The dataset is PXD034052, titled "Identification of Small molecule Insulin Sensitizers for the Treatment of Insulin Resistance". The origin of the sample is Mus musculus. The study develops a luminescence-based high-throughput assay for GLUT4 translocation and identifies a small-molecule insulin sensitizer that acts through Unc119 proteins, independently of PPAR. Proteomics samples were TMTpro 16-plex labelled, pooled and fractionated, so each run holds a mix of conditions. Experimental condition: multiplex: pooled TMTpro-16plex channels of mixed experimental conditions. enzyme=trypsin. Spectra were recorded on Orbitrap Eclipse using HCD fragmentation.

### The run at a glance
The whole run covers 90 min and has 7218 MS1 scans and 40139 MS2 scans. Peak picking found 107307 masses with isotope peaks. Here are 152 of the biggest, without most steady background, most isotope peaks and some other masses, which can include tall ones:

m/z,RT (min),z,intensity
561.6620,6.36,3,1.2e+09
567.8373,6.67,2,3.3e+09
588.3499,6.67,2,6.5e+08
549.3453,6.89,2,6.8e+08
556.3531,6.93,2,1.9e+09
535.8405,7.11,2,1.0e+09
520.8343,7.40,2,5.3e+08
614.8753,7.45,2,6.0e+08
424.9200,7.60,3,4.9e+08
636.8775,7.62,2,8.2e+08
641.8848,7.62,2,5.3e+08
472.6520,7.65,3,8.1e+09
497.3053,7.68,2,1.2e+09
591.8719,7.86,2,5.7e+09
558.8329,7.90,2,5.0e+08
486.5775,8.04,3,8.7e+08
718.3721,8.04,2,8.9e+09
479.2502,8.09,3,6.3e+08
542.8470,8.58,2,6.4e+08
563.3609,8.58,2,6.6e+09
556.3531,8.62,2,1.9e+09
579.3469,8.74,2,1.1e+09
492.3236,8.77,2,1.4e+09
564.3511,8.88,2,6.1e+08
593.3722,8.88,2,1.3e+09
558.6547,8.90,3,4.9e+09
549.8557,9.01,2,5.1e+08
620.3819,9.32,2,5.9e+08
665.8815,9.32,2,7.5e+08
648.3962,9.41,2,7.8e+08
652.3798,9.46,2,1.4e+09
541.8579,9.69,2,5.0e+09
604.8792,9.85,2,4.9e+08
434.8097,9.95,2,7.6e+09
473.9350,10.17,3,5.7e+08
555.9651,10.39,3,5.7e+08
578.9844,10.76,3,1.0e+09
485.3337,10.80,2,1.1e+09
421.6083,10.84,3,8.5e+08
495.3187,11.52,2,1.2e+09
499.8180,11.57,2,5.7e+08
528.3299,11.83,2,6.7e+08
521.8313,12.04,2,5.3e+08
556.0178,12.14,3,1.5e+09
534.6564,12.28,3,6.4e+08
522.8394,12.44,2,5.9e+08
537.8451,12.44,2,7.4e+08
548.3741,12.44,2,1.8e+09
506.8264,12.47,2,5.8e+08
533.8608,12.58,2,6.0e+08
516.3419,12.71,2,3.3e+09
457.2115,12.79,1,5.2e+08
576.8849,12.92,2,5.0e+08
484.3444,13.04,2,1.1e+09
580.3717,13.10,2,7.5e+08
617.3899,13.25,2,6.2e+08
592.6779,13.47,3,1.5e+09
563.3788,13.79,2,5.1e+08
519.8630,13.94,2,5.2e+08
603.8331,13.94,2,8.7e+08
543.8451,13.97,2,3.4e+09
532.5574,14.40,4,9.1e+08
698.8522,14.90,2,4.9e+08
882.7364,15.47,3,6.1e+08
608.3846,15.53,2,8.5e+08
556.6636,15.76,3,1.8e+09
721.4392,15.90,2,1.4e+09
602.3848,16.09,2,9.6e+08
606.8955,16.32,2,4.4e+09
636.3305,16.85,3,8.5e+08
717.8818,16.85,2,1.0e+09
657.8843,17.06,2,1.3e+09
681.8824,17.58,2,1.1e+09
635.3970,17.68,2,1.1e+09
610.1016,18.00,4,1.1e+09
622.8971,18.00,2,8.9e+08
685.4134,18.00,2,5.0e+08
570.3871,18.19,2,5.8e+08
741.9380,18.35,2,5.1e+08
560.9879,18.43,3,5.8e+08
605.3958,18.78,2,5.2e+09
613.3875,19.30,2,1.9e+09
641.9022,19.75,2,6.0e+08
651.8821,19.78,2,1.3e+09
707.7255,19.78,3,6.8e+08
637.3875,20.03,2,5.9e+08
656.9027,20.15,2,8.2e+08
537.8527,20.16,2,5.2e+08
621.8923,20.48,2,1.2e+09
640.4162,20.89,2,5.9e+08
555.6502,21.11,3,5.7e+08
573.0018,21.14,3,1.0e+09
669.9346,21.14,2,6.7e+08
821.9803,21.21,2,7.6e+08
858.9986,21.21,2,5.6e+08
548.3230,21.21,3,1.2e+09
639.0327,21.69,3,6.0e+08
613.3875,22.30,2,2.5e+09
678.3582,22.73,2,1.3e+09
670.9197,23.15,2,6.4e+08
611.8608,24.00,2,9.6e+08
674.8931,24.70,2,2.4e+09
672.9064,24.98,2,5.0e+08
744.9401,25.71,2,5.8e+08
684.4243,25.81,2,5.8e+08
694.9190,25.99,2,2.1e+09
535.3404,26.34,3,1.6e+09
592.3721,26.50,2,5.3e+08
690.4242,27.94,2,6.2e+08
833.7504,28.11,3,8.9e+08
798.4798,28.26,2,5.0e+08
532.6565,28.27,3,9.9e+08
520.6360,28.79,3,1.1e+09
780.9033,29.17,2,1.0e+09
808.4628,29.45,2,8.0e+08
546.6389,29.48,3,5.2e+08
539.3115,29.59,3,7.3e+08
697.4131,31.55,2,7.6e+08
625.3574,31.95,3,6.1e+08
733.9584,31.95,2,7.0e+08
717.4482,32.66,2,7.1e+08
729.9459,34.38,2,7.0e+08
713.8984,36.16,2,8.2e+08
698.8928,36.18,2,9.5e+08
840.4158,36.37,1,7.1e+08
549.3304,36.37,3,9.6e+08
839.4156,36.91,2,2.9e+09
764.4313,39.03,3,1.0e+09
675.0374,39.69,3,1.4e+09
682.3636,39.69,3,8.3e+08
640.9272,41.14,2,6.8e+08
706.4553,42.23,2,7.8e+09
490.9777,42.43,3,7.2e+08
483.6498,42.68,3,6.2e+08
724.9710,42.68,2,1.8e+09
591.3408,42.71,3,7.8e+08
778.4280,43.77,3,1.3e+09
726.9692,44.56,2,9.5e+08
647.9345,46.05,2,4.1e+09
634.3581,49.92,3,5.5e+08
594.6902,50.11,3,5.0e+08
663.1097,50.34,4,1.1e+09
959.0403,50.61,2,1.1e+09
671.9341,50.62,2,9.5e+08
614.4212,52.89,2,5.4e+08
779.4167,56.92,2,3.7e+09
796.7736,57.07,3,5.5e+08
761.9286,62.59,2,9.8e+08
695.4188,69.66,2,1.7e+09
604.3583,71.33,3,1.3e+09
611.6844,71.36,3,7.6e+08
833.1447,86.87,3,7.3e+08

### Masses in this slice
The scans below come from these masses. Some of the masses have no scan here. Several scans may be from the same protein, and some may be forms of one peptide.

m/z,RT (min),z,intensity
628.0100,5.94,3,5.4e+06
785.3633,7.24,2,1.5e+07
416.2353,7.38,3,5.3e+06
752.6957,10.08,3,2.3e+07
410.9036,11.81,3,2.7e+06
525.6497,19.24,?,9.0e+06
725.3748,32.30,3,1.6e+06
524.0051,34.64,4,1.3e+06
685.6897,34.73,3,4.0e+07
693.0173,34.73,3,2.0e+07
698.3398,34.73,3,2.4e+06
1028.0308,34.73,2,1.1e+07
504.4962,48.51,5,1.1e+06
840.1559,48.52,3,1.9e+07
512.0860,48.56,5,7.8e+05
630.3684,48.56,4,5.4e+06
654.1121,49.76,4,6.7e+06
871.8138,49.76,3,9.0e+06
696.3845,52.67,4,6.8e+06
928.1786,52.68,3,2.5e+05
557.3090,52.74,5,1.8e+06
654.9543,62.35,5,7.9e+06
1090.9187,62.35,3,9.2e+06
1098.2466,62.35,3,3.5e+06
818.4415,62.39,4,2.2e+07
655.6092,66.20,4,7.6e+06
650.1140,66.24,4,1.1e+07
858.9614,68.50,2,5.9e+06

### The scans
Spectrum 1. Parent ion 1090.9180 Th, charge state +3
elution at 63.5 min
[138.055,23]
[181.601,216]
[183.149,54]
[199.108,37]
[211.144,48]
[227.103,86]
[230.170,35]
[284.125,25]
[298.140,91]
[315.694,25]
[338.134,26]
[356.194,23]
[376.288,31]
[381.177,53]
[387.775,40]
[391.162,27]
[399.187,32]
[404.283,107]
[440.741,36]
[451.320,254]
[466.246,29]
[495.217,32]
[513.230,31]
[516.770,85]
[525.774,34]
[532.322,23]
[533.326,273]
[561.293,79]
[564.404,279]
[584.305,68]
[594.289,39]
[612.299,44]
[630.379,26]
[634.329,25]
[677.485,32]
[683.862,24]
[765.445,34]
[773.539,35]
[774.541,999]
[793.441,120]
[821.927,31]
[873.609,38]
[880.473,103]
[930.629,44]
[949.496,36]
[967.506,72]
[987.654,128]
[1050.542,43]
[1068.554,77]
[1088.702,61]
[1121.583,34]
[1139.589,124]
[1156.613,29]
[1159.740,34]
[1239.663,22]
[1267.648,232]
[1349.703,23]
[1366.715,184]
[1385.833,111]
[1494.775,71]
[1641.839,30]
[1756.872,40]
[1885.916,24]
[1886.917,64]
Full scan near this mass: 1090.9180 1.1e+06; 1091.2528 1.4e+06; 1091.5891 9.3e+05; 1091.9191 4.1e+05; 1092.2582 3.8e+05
Putative peptide: (+304.21)-VEPYSSTAQVQFDEPEATGGVPILK(+304.21) (prob. 0.99)
Source protein: Neural cell adhesion molecule 1 (Ncam1, P13595)
Ions assigned: {"internal-PI-CO": 183.149, "internal-EP-CO": 199.108, "internal-PI": 211.144, "internal-EP": 227.103, "internal-PEA": 298.140, "internal-YSS": 338.134, "internal-QVQ": 356.194, "a1": 376.288, "y4++": 387.775, "internal-QFD": 391.162, "internal-PEAT": 399.187, "b1": 404.283, "y1": 451.320, "internal-PEATGG": 513.230, "b2": 533.326, "y2": 564.404, "b3": 630.379, "y3": 677.485, "a4": 765.445, "y4": 774.541, "b4": 793.441, "y5": 873.609, "b5": 880.473, "y6": 930.629, "b6-H2O": 949.496, "b6": 967.506, "y7": 987.654, "b7-H2O": 1050.542, "b7": 1068.554, "y8": 1088.702, "b8-H2O": 1121.583, "b8": 1139.589, "y9": 1159.740, "y21++": 1239.663, "b9": 1267.648, "b10-NH3": 1349.703, "b10": 1366.715, "y11": 1385.833, "b11": 1494.775, "b12": 1641.839, "b13": 1756.872, "b14": 1885.916}

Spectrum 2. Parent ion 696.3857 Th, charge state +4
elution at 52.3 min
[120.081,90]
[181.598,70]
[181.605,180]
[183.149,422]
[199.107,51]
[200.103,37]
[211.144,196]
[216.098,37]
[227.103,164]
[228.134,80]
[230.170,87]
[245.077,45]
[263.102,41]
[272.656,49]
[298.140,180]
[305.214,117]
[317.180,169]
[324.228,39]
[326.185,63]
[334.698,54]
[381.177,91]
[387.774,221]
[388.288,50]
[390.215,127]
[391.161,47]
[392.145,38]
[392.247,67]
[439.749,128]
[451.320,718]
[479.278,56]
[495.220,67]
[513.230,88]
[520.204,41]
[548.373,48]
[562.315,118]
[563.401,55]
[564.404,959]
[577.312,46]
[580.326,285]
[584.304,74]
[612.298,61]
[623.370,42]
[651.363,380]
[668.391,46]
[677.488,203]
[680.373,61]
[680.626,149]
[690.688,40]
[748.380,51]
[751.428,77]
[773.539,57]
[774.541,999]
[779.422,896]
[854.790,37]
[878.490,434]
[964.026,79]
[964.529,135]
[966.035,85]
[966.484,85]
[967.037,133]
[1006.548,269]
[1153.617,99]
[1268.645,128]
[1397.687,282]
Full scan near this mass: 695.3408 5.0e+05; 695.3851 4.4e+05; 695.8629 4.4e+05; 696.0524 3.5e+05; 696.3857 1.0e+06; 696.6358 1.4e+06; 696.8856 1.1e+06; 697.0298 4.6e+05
Relative to scan 1, the neutral mass is about 488.22 Da lighter. Shared peaks include that scan's y1, y2, y3, y4 and y4++. Moved by the same mass: scan 1's b5 to 392.247 (b1 here), b6 to 479.278 (b2 here), b7 to 580.326 (b3 here), b8 to 651.363 (b4 here), b9 to 779.422 (b5 here).
Putative peptide: (+304.21)-SSTAQVQFDEPEATGGVPILK(+304.21) (prob. 0.99)
Source protein: Neural cell adhesion molecule 1 (Ncam1, P13595)
Ions assigned: {"immonium F": 120.081, "internal-PI-CO": 183.149, "internal-EP-CO": 199.107, "internal-AQ": 200.103, "internal-PI": 211.144, "internal-TGG": 216.098, "internal-EP": 227.103, "internal-QV": 228.134, "internal-DE": 245.077, "internal-FD": 263.102, "internal-PEA": 298.140, "cleaved tag": 305.214, "internal-PIL": 324.228, "y4++": 387.774, "internal-QFD": 391.161, "internal-FDE": 392.145, "b1": 392.247, "y1": 451.320, "b2": 479.278, "internal-PEATGG": 513.230, "internal-QFDE": 520.204, "b3-H2O": 562.315, "y2": 564.404, "b3": 580.326, "a4": 623.370, "b4": 651.363, "y3": 677.488, "a5": 751.428, "y4": 774.541, "b5": 779.422, "b6": 878.490, "b7": 1006.548, "b8": 1153.617, "b9": 1268.645, "b10": 1397.687}

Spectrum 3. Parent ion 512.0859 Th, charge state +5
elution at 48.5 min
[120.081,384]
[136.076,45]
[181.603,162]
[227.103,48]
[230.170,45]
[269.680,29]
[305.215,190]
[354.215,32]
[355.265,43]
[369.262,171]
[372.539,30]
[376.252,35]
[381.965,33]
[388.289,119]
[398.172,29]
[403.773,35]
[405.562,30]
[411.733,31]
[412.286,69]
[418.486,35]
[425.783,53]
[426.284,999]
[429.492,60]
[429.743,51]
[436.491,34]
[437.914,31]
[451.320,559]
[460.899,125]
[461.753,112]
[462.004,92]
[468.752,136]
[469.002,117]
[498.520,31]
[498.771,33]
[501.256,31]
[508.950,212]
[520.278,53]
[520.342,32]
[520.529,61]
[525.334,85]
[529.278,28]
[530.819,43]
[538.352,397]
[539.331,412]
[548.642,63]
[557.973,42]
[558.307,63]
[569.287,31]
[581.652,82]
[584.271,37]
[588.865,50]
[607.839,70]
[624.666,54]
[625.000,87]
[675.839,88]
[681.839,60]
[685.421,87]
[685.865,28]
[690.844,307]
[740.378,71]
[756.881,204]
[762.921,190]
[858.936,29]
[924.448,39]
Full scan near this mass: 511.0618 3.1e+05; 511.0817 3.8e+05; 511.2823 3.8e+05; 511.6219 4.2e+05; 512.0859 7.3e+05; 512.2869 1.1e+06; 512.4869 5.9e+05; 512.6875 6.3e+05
Putative peptide: no peptide assigned

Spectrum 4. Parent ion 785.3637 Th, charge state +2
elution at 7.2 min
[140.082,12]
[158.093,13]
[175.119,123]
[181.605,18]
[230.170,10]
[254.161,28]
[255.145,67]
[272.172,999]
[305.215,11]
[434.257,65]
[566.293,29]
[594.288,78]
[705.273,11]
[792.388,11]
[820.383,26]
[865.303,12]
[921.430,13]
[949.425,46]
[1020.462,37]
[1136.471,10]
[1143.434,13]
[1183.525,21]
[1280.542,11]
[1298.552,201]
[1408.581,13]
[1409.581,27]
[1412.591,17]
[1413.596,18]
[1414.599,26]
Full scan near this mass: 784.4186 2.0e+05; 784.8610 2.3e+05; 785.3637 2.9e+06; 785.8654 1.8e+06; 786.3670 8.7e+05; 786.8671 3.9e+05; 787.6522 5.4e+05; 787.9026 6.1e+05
Putative peptide: (+304.21)-EC(+57.02)PEEAYDPR (prob. 0.99)
Source protein: PSME3-interacting protein (Psme3ip1, Q91WE2)
Ions assigned: {"y1-NH3": 158.093, "y1": 175.119, "y2-H2O": 254.161, "y2-NH3": 255.145, "y2": 272.172, "cleaved tag": 305.215, "b1": 434.257, "a2": 566.293, "b2": 594.288, "internal-PEEAYD": 705.273, "a4": 792.388, "b4": 820.383, "a5": 921.430, "b5": 949.425, "b6": 1020.462, "y9": 1136.471, "b7": 1183.525, "b8-H2O": 1280.542, "b8": 1298.552}

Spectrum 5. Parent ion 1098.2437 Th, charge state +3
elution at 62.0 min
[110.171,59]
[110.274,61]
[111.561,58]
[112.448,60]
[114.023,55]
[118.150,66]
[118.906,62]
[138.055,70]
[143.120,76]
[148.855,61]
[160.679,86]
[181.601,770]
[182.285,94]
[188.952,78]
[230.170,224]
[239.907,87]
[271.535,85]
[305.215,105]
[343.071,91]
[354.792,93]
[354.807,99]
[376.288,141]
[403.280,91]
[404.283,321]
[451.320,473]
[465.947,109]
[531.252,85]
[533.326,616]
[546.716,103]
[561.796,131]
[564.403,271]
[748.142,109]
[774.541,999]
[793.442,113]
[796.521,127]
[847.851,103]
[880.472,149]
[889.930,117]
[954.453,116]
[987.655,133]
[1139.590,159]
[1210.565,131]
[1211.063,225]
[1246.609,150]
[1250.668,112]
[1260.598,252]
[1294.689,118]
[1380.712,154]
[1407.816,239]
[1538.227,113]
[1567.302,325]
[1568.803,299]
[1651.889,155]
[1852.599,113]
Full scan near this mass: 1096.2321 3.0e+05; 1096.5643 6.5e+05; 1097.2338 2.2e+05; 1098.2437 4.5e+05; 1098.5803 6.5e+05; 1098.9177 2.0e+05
Putative peptide: (+304.21)-VEPYSSTAQVQFDEPEATGGVPILK(+304.21) + a sodium ion in place of a proton (+21.982 Da) (site open) (prob. 0.40)
Source protein: Neural cell adhesion molecule 1 (Ncam1, P13595), if the peptide is right
Ions assigned: {"cleaved tag": 305.215, "a1": 376.288, "b1": 404.283, "y1": 451.320, "b2": 533.326, "y2": 564.403, "y4": 774.541, "b4": 793.442, "b5": 880.472, "y7": 987.655, "b8": 1139.590, "y23++": 1380.712, "y13": 1651.889}

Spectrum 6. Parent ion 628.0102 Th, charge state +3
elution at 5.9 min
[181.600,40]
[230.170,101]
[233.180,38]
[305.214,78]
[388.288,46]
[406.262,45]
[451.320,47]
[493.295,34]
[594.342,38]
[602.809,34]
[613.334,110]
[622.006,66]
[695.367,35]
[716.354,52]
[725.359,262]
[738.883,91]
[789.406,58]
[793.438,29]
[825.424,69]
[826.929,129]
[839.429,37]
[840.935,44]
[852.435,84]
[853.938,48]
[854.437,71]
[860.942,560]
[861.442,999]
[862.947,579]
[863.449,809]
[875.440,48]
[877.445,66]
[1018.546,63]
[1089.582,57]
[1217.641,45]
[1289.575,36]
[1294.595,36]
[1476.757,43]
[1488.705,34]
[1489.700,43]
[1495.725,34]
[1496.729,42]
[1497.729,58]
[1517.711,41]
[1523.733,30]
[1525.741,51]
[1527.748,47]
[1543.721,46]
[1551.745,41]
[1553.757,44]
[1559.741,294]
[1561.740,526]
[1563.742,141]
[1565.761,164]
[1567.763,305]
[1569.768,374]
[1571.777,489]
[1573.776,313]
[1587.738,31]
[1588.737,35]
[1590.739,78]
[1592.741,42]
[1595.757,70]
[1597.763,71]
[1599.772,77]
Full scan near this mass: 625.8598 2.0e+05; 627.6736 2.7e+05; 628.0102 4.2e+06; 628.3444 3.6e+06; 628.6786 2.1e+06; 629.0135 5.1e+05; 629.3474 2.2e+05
Putative peptide: (+304.21)-TSTRNISSEEK(+304.21) + a sodium ion in place of a proton (+21.982 Da) (site open) (prob. 0.35)
Source protein: Neural cell adhesion molecule 1 (Ncam1, P13595), if the peptide is right
Ions assigned: {"cleaved tag": 305.214, "b1": 406.262, "y1": 451.320, "b2": 493.295, "b3": 594.342, "precursor-H2O+++": 622.006, "y9++": 695.367, "b10++": 716.354, "y10++": 738.883, "y10": 1476.757}

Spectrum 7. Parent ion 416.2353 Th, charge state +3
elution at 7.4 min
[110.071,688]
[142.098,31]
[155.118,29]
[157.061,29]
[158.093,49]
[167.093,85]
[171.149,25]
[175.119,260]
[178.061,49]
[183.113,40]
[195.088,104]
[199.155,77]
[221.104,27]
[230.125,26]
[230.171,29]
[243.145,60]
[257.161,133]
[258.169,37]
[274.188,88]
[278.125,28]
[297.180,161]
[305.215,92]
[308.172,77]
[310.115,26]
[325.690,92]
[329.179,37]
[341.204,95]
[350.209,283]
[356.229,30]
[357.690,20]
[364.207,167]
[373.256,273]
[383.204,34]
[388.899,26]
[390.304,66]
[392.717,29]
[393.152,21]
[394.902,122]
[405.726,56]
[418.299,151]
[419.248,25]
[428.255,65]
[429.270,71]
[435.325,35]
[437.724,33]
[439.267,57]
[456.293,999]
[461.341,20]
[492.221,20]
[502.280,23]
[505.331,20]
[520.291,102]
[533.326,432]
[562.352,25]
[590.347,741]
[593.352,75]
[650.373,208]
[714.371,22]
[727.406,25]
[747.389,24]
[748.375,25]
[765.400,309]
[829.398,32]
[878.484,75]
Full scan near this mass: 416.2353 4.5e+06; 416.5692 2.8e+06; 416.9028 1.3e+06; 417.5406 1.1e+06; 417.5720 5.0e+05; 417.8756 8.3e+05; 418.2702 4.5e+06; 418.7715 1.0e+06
Putative peptide: (+304.21)-LDGHM(+15.99)VVR (prob. 0.99)
Source protein: Neural cell adhesion molecule 1 (Ncam1, P13595)
Ions assigned: {"immonium H": 110.071, "y1-NH3": 158.093, "internal-GH-CO": 167.093, "y1": 175.119, "internal-GH": 195.088, "y2-NH3": 257.161, "y2": 274.188, "y5-CH4SO++": 297.180, "cleaved tag": 305.215, "internal-DGH": 310.115, "y6-CH4SO++": 325.690, "y5++": 329.179, "y3-NH3": 356.229, "y6++": 357.690, "b4++": 364.207, "y3": 373.256, "a1": 390.304, "precursor-CH4SO+++": 394.902, "b1": 418.299, "b5++": 437.724, "y4-CH4SO": 456.293, "y4-H2O": 502.280, "a2": 505.331, "y4": 520.291, "b2": 533.326, "a3": 562.352, "b3": 590.347, "y5-CH4SO": 593.352, "y6-CH4SO": 650.373, "y6": 714.371, "b4": 727.406, "y7-CH4SO": 765.400, "y7": 829.398}

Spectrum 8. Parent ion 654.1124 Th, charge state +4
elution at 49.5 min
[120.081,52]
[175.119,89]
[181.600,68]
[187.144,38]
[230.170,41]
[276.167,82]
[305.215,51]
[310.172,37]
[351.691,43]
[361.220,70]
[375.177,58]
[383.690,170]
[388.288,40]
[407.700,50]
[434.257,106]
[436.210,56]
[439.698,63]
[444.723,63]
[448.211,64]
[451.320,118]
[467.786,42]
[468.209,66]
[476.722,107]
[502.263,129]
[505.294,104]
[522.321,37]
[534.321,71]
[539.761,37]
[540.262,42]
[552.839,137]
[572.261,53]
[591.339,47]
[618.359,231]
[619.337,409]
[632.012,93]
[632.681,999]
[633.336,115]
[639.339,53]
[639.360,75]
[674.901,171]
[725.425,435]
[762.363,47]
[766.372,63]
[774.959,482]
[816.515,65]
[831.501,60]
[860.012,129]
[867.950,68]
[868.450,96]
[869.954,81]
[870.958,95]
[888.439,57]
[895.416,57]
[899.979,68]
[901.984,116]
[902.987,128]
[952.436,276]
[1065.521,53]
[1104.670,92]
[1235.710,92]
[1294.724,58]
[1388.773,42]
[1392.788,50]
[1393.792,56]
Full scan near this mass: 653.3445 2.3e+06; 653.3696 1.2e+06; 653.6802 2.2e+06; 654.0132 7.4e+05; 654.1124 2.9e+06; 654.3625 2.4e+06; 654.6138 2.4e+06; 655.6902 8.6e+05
Putative peptide: (+304.21)-EANM(+15.99)EGIVTIMGLK(+304.21)PETR (prob. 0.99)
Source protein: Neural cell adhesion molecule 1 (Ncam1, P13595)
Ions assigned: {"y1": 175.119, "y2": 276.167, "cleaved tag": 305.215, "b1": 434.257, "y5++": 467.786, "y4": 502.263, "b2": 505.294, "y7++": 552.839, "a3": 591.339, "y8++": 618.359, "b3": 619.337, "y9++": 674.901, "y10++": 725.425, "b4": 766.372, "y11++": 774.959, "y12++": 831.501, "y13++": 860.012, "b6-CH4SO": 888.439, "b5": 895.416, "b6": 952.436, "b7": 1065.521, "y7": 1104.670, "y8": 1235.710}

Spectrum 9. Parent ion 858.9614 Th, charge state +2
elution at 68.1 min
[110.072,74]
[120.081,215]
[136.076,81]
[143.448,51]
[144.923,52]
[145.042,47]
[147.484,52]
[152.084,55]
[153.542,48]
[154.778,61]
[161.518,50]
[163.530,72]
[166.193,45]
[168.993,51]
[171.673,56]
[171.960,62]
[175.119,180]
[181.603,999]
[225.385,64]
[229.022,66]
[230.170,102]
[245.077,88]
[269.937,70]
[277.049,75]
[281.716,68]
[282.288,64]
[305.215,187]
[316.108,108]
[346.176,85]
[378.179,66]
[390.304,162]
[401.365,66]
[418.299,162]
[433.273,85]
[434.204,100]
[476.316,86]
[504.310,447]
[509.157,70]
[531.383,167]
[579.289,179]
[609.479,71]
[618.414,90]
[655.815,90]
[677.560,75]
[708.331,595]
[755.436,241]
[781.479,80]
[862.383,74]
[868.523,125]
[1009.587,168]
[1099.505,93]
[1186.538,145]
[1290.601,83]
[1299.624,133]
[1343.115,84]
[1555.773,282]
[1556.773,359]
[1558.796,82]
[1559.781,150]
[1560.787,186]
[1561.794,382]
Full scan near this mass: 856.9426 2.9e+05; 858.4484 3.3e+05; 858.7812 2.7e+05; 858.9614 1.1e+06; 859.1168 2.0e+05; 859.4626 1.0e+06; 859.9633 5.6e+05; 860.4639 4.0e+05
Putative peptide: (+304.21)-IISYIDEQFER (prob. 0.99)
Source protein: Septin-2 (Septin2, P42208)
Ions assigned: {"immonium F": 120.081, "immonium Y": 136.076, "y1": 175.119, "cleaved tag": 305.215, "a1": 390.304, "b1": 418.299, "y3-NH3": 434.204, "b2": 531.383, "y4": 579.289, "b3": 618.414, "y5": 708.331, "b4": 781.479, "b6": 1009.587, "y8": 1099.505, "y9": 1186.538, "y10": 1299.624}

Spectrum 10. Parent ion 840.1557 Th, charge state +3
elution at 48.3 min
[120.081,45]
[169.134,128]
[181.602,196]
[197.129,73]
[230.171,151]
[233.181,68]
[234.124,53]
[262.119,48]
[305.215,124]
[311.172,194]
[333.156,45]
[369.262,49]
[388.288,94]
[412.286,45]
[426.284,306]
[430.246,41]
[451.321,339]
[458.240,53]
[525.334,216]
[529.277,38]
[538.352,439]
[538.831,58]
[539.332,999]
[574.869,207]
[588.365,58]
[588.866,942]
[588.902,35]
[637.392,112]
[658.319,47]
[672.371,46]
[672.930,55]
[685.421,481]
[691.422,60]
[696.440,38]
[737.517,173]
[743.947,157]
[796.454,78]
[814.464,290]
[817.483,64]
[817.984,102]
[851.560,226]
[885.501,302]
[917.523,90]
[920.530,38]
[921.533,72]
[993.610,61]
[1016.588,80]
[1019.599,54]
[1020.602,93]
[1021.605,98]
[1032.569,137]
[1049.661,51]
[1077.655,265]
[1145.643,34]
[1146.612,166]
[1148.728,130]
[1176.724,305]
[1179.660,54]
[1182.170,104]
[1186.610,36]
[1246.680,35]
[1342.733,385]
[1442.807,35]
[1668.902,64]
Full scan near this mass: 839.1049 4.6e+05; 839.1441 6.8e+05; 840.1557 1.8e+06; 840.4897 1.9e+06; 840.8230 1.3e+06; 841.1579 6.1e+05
Putative peptide: (+304.21)-K(+304.21)NPEVPVNFAEFSK(+304.21) (prob. 0.99)
Source protein: High mobility group protein B3 (Hmgb3, O54879)
Ions assigned: {"immonium F": 120.081, "internal-VP-CO": 169.134, "internal-VP": 197.129, "internal-NF-CO": 234.124, "internal-NF": 262.119, "cleaved tag": 305.215, "internal-PVN": 311.172, "internal-NFA": 333.156, "b1++": 369.262, "b2++": 426.284, "y1": 451.321, "internal-PVNF": 458.240, "internal-PVNFA": 529.277, "y2": 538.352, "b4++": 539.332, "b5++": 588.866, "b6++": 637.392, "internal-PVNFAE": 658.319, "y3": 685.421, "b1": 737.517, "b8++": 743.947, "y4-H2O": 796.454, "y4": 814.464, "b9++": 817.483, "b9++ iso1": 817.984, "b2": 851.560, "y5": 885.501, "b11++": 917.523, "y6": 1032.569, "a4": 1049.661, "b4": 1077.655, "y7": 1146.612, "a5": 1148.728, "b5": 1176.724, "y9": 1342.733}

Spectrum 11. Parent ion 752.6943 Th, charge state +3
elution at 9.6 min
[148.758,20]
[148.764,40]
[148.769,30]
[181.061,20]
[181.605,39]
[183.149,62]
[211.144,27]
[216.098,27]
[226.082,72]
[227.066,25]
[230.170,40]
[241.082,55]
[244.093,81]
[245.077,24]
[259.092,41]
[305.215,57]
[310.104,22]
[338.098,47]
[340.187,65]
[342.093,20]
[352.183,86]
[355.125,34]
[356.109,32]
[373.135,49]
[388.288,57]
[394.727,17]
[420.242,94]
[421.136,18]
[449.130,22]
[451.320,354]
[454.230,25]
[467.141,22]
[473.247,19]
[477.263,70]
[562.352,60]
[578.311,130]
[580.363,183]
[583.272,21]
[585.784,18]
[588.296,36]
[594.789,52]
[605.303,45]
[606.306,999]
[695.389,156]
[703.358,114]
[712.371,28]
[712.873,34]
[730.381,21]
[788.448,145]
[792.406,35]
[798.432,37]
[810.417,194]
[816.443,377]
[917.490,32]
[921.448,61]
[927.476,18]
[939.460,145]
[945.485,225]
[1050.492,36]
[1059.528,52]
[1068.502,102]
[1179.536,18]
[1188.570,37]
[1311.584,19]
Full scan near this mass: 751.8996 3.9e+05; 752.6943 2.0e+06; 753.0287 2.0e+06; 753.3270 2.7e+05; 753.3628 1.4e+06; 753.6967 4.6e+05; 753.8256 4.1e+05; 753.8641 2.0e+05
Putative peptide: (+304.21)-DGEPIENEEEDDEK(+304.21) (prob. 0.99)
Source protein: Neural cell adhesion molecule 1 (Ncam1, P13595)
Ions assigned: {"internal-PI-CO": 183.149, "internal-PI": 211.144, "internal-EN-CO": 216.098, "internal-EN-H2O": 226.082, "internal-ED-H2O": 227.066, "internal-EE-H2O": 241.082, "internal-EN": 244.093, "internal-ED": 245.077, "internal-EE": 259.092, "cleaved tag": 305.215, "internal-EPI": 340.187, "internal-ENE-H2O": 355.125, "internal-ENE": 373.135, "b1": 420.242, "y1": 451.320, "internal-PIEN": 454.230, "b2": 477.263, "y2-H2O": 562.352, "a3": 578.311, "y2": 580.363, "internal-PIENE": 583.272, "b3-H2O": 588.296, "b3": 606.306, "y3": 695.389, "b4": 703.358, "a5": 788.448, "y4-H2O": 792.406, "b5-H2O": 798.432, "y4": 810.417, "b5": 816.443, "a6": 917.490, "y5-H2O": 921.448, "b6-H2O": 927.476, "y5": 939.460, "b6": 945.485, "y6-H2O": 1050.492, "b7": 1059.528, "y6": 1068.502, "y7-H2O": 1179.536, "b8": 1188.570, "y8": 1311.584}

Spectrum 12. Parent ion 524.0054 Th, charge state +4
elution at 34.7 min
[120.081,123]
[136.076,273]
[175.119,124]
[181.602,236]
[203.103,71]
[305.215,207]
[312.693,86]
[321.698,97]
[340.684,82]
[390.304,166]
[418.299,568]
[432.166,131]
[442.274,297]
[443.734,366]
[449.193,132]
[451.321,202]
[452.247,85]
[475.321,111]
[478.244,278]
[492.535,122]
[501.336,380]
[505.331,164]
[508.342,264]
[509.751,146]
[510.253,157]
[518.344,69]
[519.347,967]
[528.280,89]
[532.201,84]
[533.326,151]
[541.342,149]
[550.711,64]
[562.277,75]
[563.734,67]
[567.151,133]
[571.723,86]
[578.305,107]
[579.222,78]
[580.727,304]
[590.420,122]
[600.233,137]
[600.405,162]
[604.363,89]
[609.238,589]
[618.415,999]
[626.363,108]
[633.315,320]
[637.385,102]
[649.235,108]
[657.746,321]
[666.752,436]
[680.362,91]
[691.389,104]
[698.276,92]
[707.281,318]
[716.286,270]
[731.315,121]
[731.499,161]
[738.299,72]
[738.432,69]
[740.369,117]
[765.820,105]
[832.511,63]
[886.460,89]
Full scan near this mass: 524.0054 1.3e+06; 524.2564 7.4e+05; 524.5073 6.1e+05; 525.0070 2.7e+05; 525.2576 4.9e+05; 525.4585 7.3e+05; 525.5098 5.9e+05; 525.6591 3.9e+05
Putative peptide: (+304.21)-LTVVDTPGYGDAINC(+57.02)R with a calcium ion in place of two protons (+37.947 Da); the site is not settled (prob. 0.90)
Source protein: Septin-2 (Septin2, P42208)
Ions assigned: {"immonium Y": 136.076, "y1": 175.119, "cleaved tag": 305.215, "a1": 390.304, "b1": 418.299, "y3-NH3": 432.166, "y3": 449.193, "b2-H2O": 501.336, "b2": 519.347, "y9++": 532.201, "y4": 562.277, "y10-H2O++": 571.723, "y10++": 580.727, "a3": 590.420, "b3-H2O": 600.405, "b3": 618.415, "y5": 633.315, "y13++": 738.299, "b5": 832.511}

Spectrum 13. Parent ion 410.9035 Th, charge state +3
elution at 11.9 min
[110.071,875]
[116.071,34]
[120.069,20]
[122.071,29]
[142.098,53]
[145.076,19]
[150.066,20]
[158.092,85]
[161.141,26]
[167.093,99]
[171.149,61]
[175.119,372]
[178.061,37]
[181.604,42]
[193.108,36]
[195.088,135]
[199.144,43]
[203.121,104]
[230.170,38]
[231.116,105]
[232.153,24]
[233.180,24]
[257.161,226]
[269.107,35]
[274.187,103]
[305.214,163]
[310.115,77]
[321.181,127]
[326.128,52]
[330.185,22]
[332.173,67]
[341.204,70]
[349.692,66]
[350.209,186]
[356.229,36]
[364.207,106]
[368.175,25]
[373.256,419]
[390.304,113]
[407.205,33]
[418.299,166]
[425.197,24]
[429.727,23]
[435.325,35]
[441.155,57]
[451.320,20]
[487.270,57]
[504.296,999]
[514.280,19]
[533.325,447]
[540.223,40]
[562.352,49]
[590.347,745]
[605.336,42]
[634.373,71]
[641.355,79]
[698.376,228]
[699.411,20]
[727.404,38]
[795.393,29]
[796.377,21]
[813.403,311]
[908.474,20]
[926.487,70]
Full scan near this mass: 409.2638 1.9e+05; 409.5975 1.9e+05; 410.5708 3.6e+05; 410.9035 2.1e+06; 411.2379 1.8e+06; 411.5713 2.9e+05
Compared with scan 7, the neutral mass is about 16.00 Da lighter. Shared peaks include that scan's b1, b2, b3, b4, b4++, y1, y2 and y3. Shifted by that mass, divided by the ion's charge: scan 7's b5++ to 429.727, y4 to 504.296, y5++ to 321.181, y6 to 698.376, y6++ to 349.692.
Putative peptide: (+304.21)-LDGHMVVR (prob. 0.99)
Source protein: Neural cell adhesion molecule 1 (Ncam1, P13595)
Ions assigned: {"immonium H": 110.071, "y1-NH3": 158.092, "internal-GH-CO": 167.093, "internal-VV-CO": 171.149, "y1": 175.119, "internal-GH": 195.088, "internal-VV": 199.144, "internal-MV-CO": 203.121, "internal-MV": 231.116, "y2-NH3": 257.161, "internal-HM": 269.107, "y2": 274.187, "cleaved tag": 305.214, "internal-DGH": 310.115, "y5++": 321.181, "internal-GHM": 326.128, "internal-MVV": 330.185, "y6++": 349.692, "y3-NH3": 356.229, "b4++": 364.207, "internal-HMV": 368.175, "y3": 373.256, "a1": 390.304, "y7++": 407.205, "b1": 418.299, "internal-GHMV": 425.197, "b5++": 429.727, "internal-DGHM": 441.155, "y4-NH3": 487.270, "y4": 504.296, "b2": 533.325, "a3": 562.352, "b3": 590.347, "y5": 641.355, "y6": 698.376, "a4": 699.411, "b4": 727.404, "y7-H2O": 795.393, "y7-NH3": 796.377, "y7": 813.403}

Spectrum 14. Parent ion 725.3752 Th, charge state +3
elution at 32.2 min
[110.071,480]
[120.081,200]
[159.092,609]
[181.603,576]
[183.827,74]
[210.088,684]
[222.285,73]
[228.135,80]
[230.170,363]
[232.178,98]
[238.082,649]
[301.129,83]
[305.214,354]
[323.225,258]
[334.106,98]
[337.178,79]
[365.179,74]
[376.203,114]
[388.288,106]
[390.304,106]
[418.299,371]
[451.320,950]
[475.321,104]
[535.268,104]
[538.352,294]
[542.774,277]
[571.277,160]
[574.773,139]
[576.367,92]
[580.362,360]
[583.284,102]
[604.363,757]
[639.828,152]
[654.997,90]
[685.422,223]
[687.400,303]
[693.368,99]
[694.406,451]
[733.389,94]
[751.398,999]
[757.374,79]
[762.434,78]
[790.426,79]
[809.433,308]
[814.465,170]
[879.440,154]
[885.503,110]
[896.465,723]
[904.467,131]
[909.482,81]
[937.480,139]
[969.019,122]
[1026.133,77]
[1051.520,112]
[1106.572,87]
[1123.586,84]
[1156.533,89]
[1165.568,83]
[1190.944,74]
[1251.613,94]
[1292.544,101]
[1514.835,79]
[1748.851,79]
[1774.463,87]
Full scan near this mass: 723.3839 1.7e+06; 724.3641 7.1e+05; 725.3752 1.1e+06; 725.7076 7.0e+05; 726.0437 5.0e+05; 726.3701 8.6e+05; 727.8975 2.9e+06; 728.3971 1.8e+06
Putative peptide: (+304.21)-LGEM(+15.99)WNNLSDNEK(+304.21) (prob. 0.99)
Source protein: High mobility group protein B3 (Hmgb3, O54879)
Ions assigned: {"immonium W": 159.092, "internal-NL": 228.135, "internal-WN": 301.129, "cleaved tag": 305.214, "internal-GEM(+15.99)": 334.106, "a1": 390.304, "b1": 418.299, "y1": 451.320, "b2": 475.321, "a3": 576.367, "y2": 580.362, "b3": 604.363, "b4-CH4SO": 687.400, "y3": 694.406, "b4-H2O": 733.389, "b4": 751.398, "y4": 809.433, "y5-NH3": 879.440, "y5": 896.465, "a5": 909.482, "b5": 937.480, "b6": 1051.520, "y7-NH3": 1106.572, "y7": 1123.586, "b7": 1165.568}

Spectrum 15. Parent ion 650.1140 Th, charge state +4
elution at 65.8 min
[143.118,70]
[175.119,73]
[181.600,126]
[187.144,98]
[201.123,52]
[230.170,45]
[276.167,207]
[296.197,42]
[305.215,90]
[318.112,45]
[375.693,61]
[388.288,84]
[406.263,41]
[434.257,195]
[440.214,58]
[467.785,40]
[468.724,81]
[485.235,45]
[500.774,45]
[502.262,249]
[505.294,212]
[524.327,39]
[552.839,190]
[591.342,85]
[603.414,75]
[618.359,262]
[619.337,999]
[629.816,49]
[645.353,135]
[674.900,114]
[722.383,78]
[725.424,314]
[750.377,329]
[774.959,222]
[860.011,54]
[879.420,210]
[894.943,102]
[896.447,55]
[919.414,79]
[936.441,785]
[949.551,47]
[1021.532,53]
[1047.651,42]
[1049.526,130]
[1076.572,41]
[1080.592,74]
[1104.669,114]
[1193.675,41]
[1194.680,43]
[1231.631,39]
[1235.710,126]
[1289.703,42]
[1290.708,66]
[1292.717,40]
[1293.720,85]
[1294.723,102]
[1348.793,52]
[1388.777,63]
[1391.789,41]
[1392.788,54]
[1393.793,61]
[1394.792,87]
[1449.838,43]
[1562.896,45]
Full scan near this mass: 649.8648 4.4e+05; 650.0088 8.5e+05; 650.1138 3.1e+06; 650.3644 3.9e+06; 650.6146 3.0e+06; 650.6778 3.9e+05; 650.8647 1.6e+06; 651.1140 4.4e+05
Compared with scan 8, this peptide measures about 15.99 Da lighter. Recurring here: that scan's y7, y7++, y8, y8++, y9++, y10++, y11++ and y13++. Moved by the same mass: scan 8's b4 to 750.377, b5 to 879.420, b6 to 936.441, b7 to 1049.526.
Putative peptide: (+304.21)-EANMEGIVTIMGLK(+304.21)PETR (prob. 0.99)
Source protein: Neural cell adhesion molecule 1 (Ncam1, P13595)
Ions assigned: {"y1": 175.119, "internal-VT": 201.123, "y2": 276.167, "cleaved tag": 305.215, "internal-MEG": 318.112, "a1": 406.263, "b1": 434.257, "y5++": 467.785, "y4-NH3": 485.235, "y4": 502.262, "b2": 505.294, "y6++": 524.327, "y7++": 552.839, "a3": 591.342, "internal-GLK(+304.21)": 603.414, "y8++": 618.359, "b3": 619.337, "y9++": 674.900, "a4": 722.383, "y10++": 725.424, "b4": 750.377, "y11++": 774.959, "y13++": 860.011, "b5": 879.420, "b6-NH3": 919.414, "b6": 936.441, "a7": 1021.532, "y6": 1047.651, "b7": 1049.526, "y7": 1104.669, "b9-H2O": 1231.631, "y8": 1235.710, "y9": 1348.793, "y10": 1449.838}

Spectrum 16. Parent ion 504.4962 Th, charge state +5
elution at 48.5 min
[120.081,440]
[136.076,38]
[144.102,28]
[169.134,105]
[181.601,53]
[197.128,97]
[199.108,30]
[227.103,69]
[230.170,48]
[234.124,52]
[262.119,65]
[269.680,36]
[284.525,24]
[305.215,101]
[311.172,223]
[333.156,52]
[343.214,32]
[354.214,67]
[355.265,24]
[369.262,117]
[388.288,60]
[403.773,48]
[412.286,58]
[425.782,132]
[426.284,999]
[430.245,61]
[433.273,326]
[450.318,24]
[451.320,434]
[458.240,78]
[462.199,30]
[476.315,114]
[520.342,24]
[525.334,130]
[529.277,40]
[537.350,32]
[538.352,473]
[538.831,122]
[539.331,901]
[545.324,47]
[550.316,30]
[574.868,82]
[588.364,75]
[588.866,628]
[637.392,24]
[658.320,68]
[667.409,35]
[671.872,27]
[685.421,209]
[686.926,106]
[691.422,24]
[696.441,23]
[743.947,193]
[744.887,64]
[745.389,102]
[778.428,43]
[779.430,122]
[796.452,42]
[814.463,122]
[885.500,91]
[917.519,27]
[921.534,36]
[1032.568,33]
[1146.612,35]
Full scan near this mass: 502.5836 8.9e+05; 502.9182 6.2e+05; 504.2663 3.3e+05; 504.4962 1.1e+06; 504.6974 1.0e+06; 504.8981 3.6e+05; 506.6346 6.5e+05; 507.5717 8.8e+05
Same neutral mass as scan 10, in a different charge state and at about the same time. Recurring here: that scan's b11++, y1, y2, y3, y4, y5, y6 and y7.
Putative peptide: (+304.21)-K(+304.21)NPEVPVNFAEFSK(+304.21) (prob. 0.99)
Source protein: High mobility group protein B3 (Hmgb3, O54879)
Ions assigned: {"immonium F": 120.081, "internal-VP-CO": 169.134, "internal-VP": 197.128, "internal-PE-CO": 199.108, "internal-PE": 227.103, "internal-NF-CO": 234.124, "internal-NF": 262.119, "y2++": 269.680, "cleaved tag": 305.215, "internal-PVN": 311.172, "internal-NFA": 333.156, "y3++": 343.214, "b1++": 369.262, "b2++": 426.284, "y1": 451.320, "internal-PVNF": 458.240, "internal-NFAE": 462.199, "y2-H2O": 520.342, "internal-PVNFA": 529.277, "y2": 538.352, "b4++": 539.331, "b5++": 588.866, "b6++": 637.392, "internal-PVNFAE": 658.320, "y3-H2O": 667.409, "y9++": 671.872, "y3": 685.421, "b7++": 686.926, "b8++": 743.947, "y4-H2O": 796.452, "y4": 814.463, "y5": 885.500, "b11++": 917.519, "y6": 1032.568, "y7": 1146.612}

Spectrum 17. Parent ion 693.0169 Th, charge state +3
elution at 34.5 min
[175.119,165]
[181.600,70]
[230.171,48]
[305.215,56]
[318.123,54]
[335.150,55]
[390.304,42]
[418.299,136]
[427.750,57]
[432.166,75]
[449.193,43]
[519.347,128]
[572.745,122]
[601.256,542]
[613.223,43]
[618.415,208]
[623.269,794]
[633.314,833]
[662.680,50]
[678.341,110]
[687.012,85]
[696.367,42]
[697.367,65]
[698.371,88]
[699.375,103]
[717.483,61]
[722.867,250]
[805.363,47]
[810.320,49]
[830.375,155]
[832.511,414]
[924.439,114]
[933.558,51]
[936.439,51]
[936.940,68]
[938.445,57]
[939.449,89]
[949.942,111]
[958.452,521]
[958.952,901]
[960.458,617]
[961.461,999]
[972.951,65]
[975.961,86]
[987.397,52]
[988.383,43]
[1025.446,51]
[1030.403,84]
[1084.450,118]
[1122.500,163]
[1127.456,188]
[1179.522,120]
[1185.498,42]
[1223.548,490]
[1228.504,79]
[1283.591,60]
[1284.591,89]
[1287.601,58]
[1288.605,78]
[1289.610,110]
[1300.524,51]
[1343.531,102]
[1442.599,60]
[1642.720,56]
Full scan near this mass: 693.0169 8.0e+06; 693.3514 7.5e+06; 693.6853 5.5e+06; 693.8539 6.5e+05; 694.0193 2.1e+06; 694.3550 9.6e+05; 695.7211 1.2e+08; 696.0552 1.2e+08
Putative peptide: unidentified

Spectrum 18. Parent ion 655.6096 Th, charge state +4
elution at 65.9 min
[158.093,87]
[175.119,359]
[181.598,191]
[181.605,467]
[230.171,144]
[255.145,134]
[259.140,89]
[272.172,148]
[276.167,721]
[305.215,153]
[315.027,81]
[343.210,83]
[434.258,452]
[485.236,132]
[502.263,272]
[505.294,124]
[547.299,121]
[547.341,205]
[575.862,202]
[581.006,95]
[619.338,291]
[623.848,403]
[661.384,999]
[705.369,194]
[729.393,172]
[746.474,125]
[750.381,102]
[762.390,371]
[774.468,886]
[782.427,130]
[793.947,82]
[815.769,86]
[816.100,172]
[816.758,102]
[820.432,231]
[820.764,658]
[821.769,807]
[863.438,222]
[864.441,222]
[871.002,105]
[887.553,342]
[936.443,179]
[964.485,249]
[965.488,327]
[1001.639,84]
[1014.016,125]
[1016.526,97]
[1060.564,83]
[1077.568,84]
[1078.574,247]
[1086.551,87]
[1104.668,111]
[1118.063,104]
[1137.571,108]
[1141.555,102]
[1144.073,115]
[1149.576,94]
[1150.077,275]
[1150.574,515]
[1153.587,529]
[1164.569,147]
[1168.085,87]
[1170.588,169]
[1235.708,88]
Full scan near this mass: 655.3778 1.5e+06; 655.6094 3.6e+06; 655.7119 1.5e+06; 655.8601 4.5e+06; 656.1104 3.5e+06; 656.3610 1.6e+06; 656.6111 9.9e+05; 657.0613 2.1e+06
Putative peptide: no peptide assigned

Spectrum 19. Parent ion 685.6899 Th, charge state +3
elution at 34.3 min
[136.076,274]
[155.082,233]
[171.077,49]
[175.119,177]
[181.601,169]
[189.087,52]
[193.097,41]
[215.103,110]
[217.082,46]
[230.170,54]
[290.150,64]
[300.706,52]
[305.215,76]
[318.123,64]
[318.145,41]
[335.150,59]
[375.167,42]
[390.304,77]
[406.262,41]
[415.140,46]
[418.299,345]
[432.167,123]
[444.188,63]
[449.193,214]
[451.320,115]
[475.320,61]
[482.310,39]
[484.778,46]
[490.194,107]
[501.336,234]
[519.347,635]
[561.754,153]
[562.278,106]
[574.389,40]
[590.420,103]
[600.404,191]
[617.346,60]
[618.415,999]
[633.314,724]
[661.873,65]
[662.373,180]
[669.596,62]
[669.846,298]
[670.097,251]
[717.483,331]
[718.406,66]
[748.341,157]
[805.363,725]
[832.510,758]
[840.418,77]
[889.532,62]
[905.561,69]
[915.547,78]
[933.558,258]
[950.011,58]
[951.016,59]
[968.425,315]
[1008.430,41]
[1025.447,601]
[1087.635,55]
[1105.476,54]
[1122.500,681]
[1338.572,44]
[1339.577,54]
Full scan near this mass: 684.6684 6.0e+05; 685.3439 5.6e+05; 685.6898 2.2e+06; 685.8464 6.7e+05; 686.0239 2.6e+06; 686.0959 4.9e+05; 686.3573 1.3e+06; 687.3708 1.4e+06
Against scan 12, this peptide measures about 37.94 Da lighter. Recurring here: scan 12's b1, b2, b3, b5, y1, y3, y4 and y5. Moved by the same mass, divided by the ion's charge: scan 12's y10++ to 561.754.
Putative peptide: (+304.21)-LTVVDTPGYGDAINC(+57.02)R (prob. 0.99)
Source protein: Septin-2 (Septin2, P42208)
Ions assigned: {"immonium Y": 136.076, "internal-PG": 155.082, "y1": 175.119, "internal-DT-CO": 189.087, "internal-VD": 215.103, "internal-DT": 217.082, "cleaved tag": 305.215, "y2-NH3": 318.123, "internal-PGY": 318.145, "y2": 335.150, "internal-PGYG": 375.167, "a1": 390.304, "b1": 418.299, "y3-NH3": 432.167, "y3": 449.193, "internal-PGYGD": 490.194, "b2-H2O": 501.336, "b2": 519.347, "y10++": 561.754, "y4": 562.278, "a3": 590.420, "b3-H2O": 600.404, "b3": 618.415, "y5": 633.314, "b4": 717.483, "y6": 748.341, "y7": 805.363, "b5": 832.510, "a6": 905.561, "b6-H2O": 915.547, "b6": 933.558, "y8": 968.425, "y9-NH3": 1008.430, "y9": 1025.447, "b8": 1087.635, "y10-NH3": 1105.476, "y10": 1122.500, "y12": 1338.572, "y12 iso1": 1339.577}

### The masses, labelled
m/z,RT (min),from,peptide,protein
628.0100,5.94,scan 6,"(+304.21)-TSTRNISSEEK(+304.21) plus a sodium ion in place of a proton (+21.982 Da), site not determined (only a guess)","Ncam1, if the peptide is right"
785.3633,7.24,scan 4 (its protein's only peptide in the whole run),(+304.21)-EC(+57.02)PEEAYDPR,Psme3ip1 (rests on one peptide)
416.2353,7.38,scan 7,(+304.21)-LDGHM(+15.99)VVR,Ncam1
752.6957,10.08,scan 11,(+304.21)-DGEPIENEEEDDEK(+304.21),Ncam1
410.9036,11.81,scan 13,(+304.21)-LDGHMVVR,Ncam1
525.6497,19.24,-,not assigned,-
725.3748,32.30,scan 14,(+304.21)-LGEM(+15.99)WNNLSDNEK(+304.21),Hmgb3
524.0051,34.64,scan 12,"(+304.21)-LTVVDTPGYGDAINC(+57.02)R and a calcium ion in place of two protons (+37.947 Da), position not fixed by the fragments",Septin2
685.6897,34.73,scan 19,(+304.21)-LTVVDTPGYGDAINC(+57.02)R,Septin2
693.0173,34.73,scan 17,not assigned,-
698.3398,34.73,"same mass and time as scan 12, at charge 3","(+304.21)-LTVVDTPGYGDAINC(+57.02)R plus a calcium ion in place of two protons (+37.947 Da), site not determined",Septin2
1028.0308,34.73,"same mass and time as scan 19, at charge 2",(+304.21)-LTVVDTPGYGDAINC(+57.02)R,Septin2
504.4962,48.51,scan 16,(+304.21)-K(+304.21)NPEVPVNFAEFSK(+304.21),Hmgb3
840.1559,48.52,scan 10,(+304.21)-K(+304.21)NPEVPVNFAEFSK(+304.21),Hmgb3
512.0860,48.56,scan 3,not assigned,-
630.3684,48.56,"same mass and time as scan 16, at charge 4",(+304.21)-K(+304.21)NPEVPVNFAEFSK(+304.21),Hmgb3
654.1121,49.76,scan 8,(+304.21)-EANM(+15.99)EGIVTIMGLK(+304.21)PETR,Ncam1
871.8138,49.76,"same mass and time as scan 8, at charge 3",(+304.21)-EANM(+15.99)EGIVTIMGLK(+304.21)PETR,Ncam1
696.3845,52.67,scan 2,(+304.21)-SSTAQVQFDEPEATGGVPILK(+304.21),Ncam1
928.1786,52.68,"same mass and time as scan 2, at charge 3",(+304.21)-SSTAQVQFDEPEATGGVPILK(+304.21),Ncam1
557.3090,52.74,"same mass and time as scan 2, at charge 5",(+304.21)-SSTAQVQFDEPEATGGVPILK(+304.21),Ncam1
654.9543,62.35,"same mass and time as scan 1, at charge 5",(+304.21)-VEPYSSTAQVQFDEPEATGGVPILK(+304.21),Ncam1
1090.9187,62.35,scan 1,(+304.21)-VEPYSSTAQVQFDEPEATGGVPILK(+304.21),Ncam1
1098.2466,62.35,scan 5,(+304.21)-VEPYSSTAQVQFDEPEATGGVPILK(+304.21) with a sodium ion in place of a proton (+21.982 Da) (unlocalised) (only a guess),"Ncam1, if the peptide is right"
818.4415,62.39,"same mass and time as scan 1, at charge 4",(+304.21)-VEPYSSTAQVQFDEPEATGGVPILK(+304.21),Ncam1
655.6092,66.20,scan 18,not assigned,-
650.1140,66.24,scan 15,(+304.21)-EANMEGIVTIMGLK(+304.21)PETR,Ncam1
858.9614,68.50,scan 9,(+304.21)-IISYIDEQFER,Septin2

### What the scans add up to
- Scans 1, 2, 7, 8, 11, 13 and 15: 5 peptides of Neural cell adhesion molecule 1 (Ncam1, P13595). These scans cover residues 250-263, 356-363, 509-533 and 555-572 of its 1115 residues. Scans 5 and 6 may belong here too.
- Scans 9, 12 and 19: 2 peptides of Septin-2 (Septin2, P42208). These scans cover residues 97-112 and 118-128 of its 361 residues.
- Scans 10, 14 and 16: 2 peptides of High mobility group protein B3 (Hmgb3, O54879). These scans cover residues 30-43 and 127-139 of its 200 residues.